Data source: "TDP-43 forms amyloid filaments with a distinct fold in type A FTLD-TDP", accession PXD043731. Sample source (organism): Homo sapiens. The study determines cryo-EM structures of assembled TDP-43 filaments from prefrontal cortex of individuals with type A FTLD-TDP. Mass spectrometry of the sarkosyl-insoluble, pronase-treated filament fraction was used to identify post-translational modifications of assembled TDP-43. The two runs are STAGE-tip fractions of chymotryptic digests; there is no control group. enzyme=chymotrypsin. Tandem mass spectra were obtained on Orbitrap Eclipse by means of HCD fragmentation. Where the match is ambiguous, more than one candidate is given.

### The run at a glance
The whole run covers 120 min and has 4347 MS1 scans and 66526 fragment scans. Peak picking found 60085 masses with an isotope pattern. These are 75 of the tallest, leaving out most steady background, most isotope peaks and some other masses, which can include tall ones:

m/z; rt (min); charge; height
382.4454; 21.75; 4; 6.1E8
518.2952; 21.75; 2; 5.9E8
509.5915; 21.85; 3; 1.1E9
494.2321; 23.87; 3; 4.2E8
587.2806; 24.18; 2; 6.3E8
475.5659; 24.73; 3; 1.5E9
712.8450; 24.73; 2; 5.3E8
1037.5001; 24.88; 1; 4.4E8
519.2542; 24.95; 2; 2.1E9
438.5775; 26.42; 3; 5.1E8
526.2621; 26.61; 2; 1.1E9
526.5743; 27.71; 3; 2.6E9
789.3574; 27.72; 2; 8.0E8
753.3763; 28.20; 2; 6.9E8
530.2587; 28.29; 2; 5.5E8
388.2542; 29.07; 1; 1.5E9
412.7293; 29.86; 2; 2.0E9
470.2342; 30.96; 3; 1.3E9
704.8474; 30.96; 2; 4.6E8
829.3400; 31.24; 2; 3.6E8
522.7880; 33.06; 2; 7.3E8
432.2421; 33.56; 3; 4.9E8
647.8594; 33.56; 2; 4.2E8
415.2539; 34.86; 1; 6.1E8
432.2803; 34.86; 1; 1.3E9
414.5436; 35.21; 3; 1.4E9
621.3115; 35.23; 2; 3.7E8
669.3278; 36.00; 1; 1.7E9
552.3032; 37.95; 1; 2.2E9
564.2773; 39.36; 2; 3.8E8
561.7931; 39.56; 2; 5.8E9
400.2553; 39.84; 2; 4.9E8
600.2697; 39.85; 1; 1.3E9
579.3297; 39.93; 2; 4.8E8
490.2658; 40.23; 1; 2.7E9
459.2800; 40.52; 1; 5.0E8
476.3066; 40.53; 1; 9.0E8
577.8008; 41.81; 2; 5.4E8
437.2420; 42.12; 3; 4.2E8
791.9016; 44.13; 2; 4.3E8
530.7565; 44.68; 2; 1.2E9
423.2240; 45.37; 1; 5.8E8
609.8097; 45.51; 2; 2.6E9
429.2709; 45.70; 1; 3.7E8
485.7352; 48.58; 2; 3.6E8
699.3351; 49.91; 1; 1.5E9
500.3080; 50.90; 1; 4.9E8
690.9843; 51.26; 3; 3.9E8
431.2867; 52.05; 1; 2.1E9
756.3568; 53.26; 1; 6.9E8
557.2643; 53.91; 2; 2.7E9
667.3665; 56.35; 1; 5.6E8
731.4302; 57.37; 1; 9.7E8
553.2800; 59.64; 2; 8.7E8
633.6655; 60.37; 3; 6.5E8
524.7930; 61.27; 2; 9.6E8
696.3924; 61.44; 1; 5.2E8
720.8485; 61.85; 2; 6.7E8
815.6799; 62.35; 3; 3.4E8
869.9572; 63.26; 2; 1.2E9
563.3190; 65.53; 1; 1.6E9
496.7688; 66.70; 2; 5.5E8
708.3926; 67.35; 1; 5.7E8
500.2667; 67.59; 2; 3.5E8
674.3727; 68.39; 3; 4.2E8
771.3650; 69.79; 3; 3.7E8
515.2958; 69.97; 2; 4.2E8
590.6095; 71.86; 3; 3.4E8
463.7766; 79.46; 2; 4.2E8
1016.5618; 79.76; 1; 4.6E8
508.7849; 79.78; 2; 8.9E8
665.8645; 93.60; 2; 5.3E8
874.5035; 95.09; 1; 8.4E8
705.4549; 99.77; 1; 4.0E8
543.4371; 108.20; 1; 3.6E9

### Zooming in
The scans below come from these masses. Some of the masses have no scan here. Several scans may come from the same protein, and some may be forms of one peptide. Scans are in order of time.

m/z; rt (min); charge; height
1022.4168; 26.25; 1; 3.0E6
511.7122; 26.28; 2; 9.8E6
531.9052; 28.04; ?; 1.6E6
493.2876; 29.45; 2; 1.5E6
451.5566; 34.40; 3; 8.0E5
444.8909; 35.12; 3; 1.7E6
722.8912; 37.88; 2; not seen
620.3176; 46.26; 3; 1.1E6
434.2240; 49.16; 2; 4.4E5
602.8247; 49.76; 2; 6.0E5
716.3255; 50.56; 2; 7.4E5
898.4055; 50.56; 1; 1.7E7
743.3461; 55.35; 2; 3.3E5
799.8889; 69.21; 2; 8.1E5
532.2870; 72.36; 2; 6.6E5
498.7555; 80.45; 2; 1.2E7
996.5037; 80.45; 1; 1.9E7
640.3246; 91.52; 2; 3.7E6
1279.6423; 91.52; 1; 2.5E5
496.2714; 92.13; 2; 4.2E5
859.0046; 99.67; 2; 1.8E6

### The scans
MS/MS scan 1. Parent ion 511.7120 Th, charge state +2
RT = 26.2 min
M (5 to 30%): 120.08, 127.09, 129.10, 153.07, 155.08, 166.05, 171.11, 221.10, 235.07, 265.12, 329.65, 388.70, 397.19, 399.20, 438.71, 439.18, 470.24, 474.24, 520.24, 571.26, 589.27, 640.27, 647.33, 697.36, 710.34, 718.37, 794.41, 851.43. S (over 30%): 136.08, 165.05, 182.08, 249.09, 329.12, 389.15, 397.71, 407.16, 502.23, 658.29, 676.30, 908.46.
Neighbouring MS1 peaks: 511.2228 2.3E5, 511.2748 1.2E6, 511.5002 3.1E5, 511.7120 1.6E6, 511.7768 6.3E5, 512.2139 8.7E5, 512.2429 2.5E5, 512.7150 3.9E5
First choice: M(ox)TGTISSM(ox)Y
Reliability: 99%
Protein: Protein lifeguard 3 (TMBIM1, Q969X1)
Annotated peaks: Imm-Y at 136.08; y1 at 182.08; a2 at 221.10; SM(ox) internal at 235.07; b2 at 249.09; y2-CH4SO at 265.12; y2 at 329.12; b4-H2O at 389.15; b4 at 407.16; y4-CH4SO at 439.18; b5-H2O at 502.23; b5 at 520.24; b6-H2O at 589.27; b7-H2O at 676.30; y7-CH4SO at 710.34

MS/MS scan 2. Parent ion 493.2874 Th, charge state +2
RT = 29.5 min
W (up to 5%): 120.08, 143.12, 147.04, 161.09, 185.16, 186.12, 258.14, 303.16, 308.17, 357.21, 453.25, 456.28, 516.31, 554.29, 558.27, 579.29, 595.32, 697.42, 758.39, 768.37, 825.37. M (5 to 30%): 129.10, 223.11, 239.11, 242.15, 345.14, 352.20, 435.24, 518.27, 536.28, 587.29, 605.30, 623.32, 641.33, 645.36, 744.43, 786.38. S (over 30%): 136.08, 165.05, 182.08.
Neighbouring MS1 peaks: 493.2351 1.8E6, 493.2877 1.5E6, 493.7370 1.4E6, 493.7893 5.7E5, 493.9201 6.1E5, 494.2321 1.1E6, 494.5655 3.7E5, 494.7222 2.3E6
First choice: AGLVEKVQAA
Reliability: 90%
Protein: Apolipoprotein E (APOE, P02649)
Annotated peaks: y2 at 161.09; b3 at 242.15; y5 at 516.31; y6 at 645.36; b7 at 697.42; y7 at 744.43

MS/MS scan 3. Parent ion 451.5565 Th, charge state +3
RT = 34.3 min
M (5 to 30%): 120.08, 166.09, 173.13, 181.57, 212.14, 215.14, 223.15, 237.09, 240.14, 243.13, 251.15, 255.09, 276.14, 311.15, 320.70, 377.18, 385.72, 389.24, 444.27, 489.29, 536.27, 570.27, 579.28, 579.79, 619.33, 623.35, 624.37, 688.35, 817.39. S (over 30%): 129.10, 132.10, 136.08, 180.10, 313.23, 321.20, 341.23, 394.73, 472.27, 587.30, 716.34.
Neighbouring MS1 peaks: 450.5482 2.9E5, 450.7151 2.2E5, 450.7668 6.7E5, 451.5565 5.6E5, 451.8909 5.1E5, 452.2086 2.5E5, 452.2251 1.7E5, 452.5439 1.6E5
First choice: RALMDETM(ox)KEL
Reliability: 99%
Protein: Apolipoprotein E (APOE, P02649)
Annotated peaks: y1 at 132.10; y2-H2O at 243.13; M(ox)K internal at 276.14; a3 at 313.23; b3 at 341.23; TM(ox)K internal at 377.18; y3 at 389.24; a4 at 444.27; b4 at 472.27; y4 at 536.27; b5-NH3 at 570.27; b5 at 587.30; b6 at 716.34; b7 at 817.39

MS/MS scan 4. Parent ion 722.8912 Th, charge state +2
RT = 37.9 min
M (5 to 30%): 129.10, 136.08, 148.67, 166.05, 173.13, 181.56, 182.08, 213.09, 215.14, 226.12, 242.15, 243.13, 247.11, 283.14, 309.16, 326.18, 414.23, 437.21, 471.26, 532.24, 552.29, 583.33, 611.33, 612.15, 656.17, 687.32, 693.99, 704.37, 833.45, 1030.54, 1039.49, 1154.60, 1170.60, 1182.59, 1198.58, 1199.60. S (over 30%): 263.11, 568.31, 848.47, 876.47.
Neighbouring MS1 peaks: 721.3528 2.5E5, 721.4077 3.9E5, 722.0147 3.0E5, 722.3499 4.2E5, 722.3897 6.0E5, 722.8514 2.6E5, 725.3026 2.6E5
First choice: no confident match

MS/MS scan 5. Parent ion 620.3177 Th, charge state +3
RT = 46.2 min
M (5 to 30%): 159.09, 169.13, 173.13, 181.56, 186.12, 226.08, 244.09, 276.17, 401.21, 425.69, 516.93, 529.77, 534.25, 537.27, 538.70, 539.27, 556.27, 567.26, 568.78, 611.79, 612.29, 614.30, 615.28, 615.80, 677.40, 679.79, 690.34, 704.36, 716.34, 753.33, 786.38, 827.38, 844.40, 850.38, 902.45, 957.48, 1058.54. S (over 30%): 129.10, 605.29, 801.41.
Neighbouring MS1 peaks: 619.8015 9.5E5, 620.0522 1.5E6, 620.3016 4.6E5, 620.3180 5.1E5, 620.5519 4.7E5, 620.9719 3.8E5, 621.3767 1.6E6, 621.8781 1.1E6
First choice: KSELEEQLTPVAEETR
Reliability: 99%
Protein: Apolipoprotein E (APOE, P02649)
Annotated peaks: y2 at 276.17; y7^2 at 401.21; b9^2 at 529.77; y4 at 534.25; y5 at 605.29; y6 at 704.36; b6 at 716.34; y7 at 801.41; b7-NH3 at 827.38; b7 at 844.40; y8 at 902.45; b8 at 957.48; b9 at 1058.54

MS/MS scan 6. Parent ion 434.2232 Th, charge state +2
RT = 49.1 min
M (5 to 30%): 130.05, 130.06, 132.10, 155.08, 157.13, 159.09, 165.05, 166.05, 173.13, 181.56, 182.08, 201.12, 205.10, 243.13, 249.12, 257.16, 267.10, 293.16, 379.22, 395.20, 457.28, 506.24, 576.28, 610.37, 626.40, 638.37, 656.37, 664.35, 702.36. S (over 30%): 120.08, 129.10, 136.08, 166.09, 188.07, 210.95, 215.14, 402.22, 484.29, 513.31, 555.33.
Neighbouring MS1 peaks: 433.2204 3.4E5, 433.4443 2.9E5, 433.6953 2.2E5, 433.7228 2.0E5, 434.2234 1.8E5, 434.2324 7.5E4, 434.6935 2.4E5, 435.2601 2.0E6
First choice: no confident match

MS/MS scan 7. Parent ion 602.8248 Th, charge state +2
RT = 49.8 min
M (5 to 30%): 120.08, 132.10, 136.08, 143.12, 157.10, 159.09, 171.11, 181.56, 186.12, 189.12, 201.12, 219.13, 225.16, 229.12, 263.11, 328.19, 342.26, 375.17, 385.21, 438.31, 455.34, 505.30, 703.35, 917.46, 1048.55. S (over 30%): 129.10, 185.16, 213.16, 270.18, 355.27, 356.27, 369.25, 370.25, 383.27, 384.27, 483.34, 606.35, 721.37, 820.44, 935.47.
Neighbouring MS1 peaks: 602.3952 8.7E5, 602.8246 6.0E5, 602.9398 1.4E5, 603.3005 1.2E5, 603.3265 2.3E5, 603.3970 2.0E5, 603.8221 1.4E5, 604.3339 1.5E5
First choice: GVIDVDTGKSTL
Reliability: 98%
Protein: Xaa-Pro dipeptidase (PEPD, P12955)
Annotated peaks: a2 at 129.10; y1 at 132.10; b2 at 157.10; VI-CO internal at 185.16; GK internal at 186.12; ID-CO internal at 201.12; VI internal at 213.16; ID internal at 229.12; b3 at 270.18; VID internal at 328.19; b4 at 385.21; y5 at 505.30; y6 at 606.35; y7 at 721.37; y8 at 820.44; y9-H2O at 917.46; y9 at 935.47; y10 at 1048.55

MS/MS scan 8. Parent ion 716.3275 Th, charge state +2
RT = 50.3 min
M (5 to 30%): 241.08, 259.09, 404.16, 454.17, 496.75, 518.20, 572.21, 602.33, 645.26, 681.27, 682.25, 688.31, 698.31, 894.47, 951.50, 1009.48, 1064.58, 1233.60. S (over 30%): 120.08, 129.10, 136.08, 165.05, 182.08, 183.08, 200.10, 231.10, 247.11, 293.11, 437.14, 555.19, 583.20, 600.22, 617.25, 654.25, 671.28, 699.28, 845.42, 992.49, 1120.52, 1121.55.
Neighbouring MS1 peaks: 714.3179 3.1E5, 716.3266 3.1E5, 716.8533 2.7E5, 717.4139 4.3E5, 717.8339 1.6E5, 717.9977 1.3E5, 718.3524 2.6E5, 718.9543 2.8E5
First choice: KM(ox)LVNENFEEY
Reliability: 99%
Protein: Retinol-binding protein 1 (RBP1, P09455)
Annotated peaks: Imm-F at 120.08; Imm-Y at 136.08; y1 at 182.08; y2-H2O at 293.11; b8^2 at 496.75; b5 at 602.33; b7 at 845.42; b8 at 992.49

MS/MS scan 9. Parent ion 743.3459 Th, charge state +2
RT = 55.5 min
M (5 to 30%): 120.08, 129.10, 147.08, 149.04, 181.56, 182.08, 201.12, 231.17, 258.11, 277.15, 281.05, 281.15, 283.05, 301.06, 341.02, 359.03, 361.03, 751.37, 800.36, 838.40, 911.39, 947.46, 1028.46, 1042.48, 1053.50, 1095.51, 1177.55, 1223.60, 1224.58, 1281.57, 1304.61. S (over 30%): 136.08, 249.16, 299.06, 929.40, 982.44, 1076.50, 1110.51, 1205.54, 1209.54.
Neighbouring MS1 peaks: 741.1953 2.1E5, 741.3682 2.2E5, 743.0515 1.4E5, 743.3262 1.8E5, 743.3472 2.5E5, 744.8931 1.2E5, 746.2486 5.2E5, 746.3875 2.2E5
First choice: YLGDDRNIEEVY
Reliability: 90%
Protein: Guanine deaminase (GDA, Q9Y2T3)
Annotated peaks: Imm-Y at 136.08; y1 at 182.08; a2 at 249.16; b2 at 277.15; y2 at 281.15; b8 at 947.46; b9 at 1076.50; a10 at 1177.55; b10 at 1205.54; y10 at 1209.54; b11 at 1304.61

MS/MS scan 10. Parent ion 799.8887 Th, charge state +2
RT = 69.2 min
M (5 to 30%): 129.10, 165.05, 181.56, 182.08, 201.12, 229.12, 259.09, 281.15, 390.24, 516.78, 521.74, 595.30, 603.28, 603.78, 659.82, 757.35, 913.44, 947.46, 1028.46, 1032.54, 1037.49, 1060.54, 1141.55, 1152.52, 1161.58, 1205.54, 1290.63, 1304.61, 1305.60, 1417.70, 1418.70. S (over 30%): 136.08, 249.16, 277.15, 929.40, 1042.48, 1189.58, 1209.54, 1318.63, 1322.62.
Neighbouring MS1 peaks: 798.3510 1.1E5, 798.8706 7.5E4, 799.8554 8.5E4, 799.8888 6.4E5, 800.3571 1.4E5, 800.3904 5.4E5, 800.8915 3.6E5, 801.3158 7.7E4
Relative to scan 9, this peptide measures about 113.09 Da heavier. Recurring here: that scan's y1, y2 and y10. Moved by the same mass: scan 9's b2 to 390.24 (b3 here), b8 to 1060.54 (b9 here), b9 to 1189.58 (b10 here), b10 to 1318.63 (b11 here), b11 to 1417.70 (b12 here).
First choice: LYLGDDRNIEEVY
Reliability: 99%
Protein: Guanine deaminase (GDA, Q9Y2T3)
Annotated peaks: Imm-Y at 136.08; y1 at 182.08; EV-CO internal at 201.12; EV internal at 229.12; a2 at 249.16; EE internal at 259.09; b2 at 277.15; y2 at 281.15; b3 at 390.24; b10^2 at 595.30; b11^2 at 659.82; b8 at 947.46; a9 at 1032.54; y8 at 1037.49; b9 at 1060.54; y9 at 1152.52; b10 at 1189.58; y10 at 1209.54; a11 at 1290.63; y11-H2O at 1304.61; y11-NH3 at 1305.60; b11 at 1318.63; y11 at 1322.62; b12 at 1417.70; b12 isotope at 1418.70

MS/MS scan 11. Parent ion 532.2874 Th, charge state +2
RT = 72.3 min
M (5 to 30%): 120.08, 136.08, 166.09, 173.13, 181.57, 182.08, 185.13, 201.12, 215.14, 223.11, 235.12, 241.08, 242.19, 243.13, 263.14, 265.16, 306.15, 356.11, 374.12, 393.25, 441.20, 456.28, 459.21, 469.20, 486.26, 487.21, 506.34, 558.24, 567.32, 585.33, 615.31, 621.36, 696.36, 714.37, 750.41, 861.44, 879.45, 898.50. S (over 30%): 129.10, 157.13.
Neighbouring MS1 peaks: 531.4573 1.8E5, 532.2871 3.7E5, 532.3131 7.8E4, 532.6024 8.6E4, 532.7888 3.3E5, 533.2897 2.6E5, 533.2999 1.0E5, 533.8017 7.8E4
First choice: ALEEDLKVF
Reliability: 99%
Protein: Neurofibromin (NF1, P21359)
Annotated peaks: Imm-F at 120.08; a2 at 157.13; y1 at 166.09; b2 at 185.13; LE-CO internal at 215.14; LK internal at 242.19; LE internal at 243.13; y2 at 265.16; EED-H2O internal at 356.11; EED internal at 374.12; y3 at 393.25; DLKV internal at 456.28; EDLK internal at 486.26; LEED internal at 487.21; y4 at 506.34; b5 at 558.24; y5 at 621.36; y6 at 750.41; y7-H2O at 861.44; y7 at 879.45; b8 at 898.50

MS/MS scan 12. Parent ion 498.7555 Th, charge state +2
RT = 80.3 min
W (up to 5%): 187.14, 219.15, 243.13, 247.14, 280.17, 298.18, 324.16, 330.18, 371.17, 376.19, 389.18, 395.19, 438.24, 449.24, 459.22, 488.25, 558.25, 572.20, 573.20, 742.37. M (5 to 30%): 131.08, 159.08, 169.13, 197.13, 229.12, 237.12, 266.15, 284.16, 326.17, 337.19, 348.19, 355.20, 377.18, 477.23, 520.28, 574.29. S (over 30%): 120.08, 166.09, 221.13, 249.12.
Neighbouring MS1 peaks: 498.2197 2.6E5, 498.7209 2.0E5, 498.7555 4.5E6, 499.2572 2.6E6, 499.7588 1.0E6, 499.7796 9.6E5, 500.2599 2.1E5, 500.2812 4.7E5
First choice: TFVEPVSAF
Reliability: 99%
Protein: Protein lifeguard 3 (TMBIM1, Q969X1)
Annotated peaks: Imm-F at 120.08; SA-CO internal at 131.08; SA internal at 159.08; y1 at 166.09; PV-CO internal at 169.13; PV internal at 197.13; FV-CO internal at 219.15; a2 at 221.13; VE internal at 229.12; y2 at 237.12; FV internal at 247.14; b2 at 249.12; PVS-H2O internal at 266.15; PVS internal at 284.16; y3 at 324.16; VEP internal at 326.17; b3-H2O at 330.18; b3 at 348.19; PVSA internal at 355.20; FVE internal at 376.19; a4 at 449.24; b4-H2O at 459.22; b4 at 477.23; y5 at 520.28; b5 at 574.29; b7-H2O at 742.37

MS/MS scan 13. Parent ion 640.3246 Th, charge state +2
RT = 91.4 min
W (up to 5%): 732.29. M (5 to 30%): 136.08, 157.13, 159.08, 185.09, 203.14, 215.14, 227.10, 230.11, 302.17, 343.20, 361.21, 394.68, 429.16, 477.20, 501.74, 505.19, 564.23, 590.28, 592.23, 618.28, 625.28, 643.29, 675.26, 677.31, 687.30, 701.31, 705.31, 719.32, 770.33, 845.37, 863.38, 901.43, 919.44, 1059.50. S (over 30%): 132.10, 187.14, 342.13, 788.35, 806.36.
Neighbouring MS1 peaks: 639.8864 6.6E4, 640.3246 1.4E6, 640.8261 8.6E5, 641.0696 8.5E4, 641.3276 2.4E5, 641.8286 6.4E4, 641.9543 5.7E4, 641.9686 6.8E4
First choice: TISPEDYITGAL
Reliability: 99%
Protein: Protein lifeguard 3 (TMBIM1, Q969X1)
Annotated peaks: y1 at 132.10; Imm-Y at 136.08; TG internal at 159.08; SP internal at 185.09; a2 at 187.14; y2 at 203.14; b2 at 215.14; PE internal at 227.10; TGA internal at 230.11; b3 at 302.17; PED internal at 342.13; y4-H2O at 343.20; y4 at 361.21; SPED internal at 429.16; PEDY internal at 505.19; PEDYI internal at 618.28; b6-H2O at 625.28; b6 at 643.29; PEDYIT internal at 719.32; b7-H2O at 788.35; b7 at 806.36; b8-H2O at 901.43; b8 at 919.44; b10-H2O at 1059.50

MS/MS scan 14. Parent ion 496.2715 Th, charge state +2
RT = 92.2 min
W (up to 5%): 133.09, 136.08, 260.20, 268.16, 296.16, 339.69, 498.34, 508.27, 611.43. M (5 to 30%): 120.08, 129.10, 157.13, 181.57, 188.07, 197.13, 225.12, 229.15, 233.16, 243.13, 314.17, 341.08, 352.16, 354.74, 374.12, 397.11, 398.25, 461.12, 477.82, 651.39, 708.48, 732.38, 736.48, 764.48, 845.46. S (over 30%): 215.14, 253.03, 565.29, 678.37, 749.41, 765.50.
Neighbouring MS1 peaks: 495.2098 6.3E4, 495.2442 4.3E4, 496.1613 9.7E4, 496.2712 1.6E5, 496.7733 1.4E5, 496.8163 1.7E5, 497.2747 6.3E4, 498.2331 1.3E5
First choice: ELALGRFW
Reliability: 99%
Protein: Apolipoprotein E (APOE, P02649)
Annotated peaks: Imm-F at 120.08; a2 at 215.14; b2-H2O at 225.12; b2 at 243.13; b3-H2O at 296.16; b3 at 314.17; y5^2 at 339.69; y2 at 352.16; ALGR internal at 398.25; y3 at 508.27; y4 at 565.29; y5 at 678.37; y6-NH3 at 732.38; y6 at 749.41; y7-NH3 at 845.46

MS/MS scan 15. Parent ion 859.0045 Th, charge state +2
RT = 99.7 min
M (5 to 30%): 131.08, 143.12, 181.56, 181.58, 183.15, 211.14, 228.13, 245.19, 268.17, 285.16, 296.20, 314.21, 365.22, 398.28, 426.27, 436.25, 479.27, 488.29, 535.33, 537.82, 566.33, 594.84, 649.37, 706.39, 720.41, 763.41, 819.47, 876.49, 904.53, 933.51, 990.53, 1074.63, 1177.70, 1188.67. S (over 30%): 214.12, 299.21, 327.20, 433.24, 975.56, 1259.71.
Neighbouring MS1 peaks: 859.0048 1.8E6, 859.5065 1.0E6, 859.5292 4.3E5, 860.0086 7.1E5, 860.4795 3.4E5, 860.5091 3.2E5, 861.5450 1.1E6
First choice: VGGLVGGPPGLAVGGAVGGLL
Reliability: 99%
Protein: Protein C19orf12 (C19orf12, Q9NSK7)
Annotated peaks: b3 at 214.12; GGL internal at 228.13; y2 at 245.19; PGL internal at 268.17; AVGG internal at 285.16; a4 at 299.21; b4 at 327.20; PPGL internal at 365.22; a5 at 398.28; b5 at 426.27; PPGLA internal at 436.25; PPGLAV internal at 535.33; b11 at 904.53; b12 at 975.56; b13 at 1074.63; y14 at 1177.70; b15 at 1188.67; b16 at 1259.71

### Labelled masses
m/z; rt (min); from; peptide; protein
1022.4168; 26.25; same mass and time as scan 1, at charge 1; M(ox)TGTISSM(ox)Y; TMBIM1
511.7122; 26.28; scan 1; M(ox)TGTISSM(ox)Y; TMBIM1
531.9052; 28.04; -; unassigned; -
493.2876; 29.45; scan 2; AGLVEKVQAA; APOE
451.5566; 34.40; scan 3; RALMDETM(ox)KEL; APOE
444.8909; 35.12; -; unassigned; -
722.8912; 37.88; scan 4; unassigned; -
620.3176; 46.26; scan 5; KSELEEQLTPVAEETR; APOE
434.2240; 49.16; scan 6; unassigned; -
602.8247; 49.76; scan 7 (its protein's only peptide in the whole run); GVIDVDTGKSTL; PEPD (rests on one peptide)
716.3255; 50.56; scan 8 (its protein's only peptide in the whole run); KM(ox)LVNENFEEY; RBP1 (rests on one peptide)
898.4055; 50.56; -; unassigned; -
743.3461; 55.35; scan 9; YLGDDRNIEEVY; GDA
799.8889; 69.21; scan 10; LYLGDDRNIEEVY; GDA
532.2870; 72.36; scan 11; ALEEDLKVF; NF1
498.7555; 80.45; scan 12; TFVEPVSAF; TMBIM1
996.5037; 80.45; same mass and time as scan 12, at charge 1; TFVEPVSAF; TMBIM1
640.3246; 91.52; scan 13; TISPEDYITGAL; TMBIM1
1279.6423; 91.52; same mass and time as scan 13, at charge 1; TISPEDYITGAL; TMBIM1
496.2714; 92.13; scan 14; ELALGRFW; APOE
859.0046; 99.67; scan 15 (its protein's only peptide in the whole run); VGGLVGGPPGLAVGGAVGGLL; C19orf12 (rests on one peptide)

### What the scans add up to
- Scans 1, 12 and 13: 3 peptides of Protein lifeguard 3 (TMBIM1, Q969X1). These scans cover residues 121-129, 178-186 and 279-290 of its 311 residues.
- Scans 2, 3, 5 and 14: 4 peptides of Apolipoprotein E (APOE, P02649). These scans cover residues 45-52, 79-89, 93-108 and 295-304 of its 317 residues.
- Scans 9 and 10: 2 peptides of Guanine deaminase (GDA, Q9Y2T3). These scans cover residues 429-441 of its 454 residues.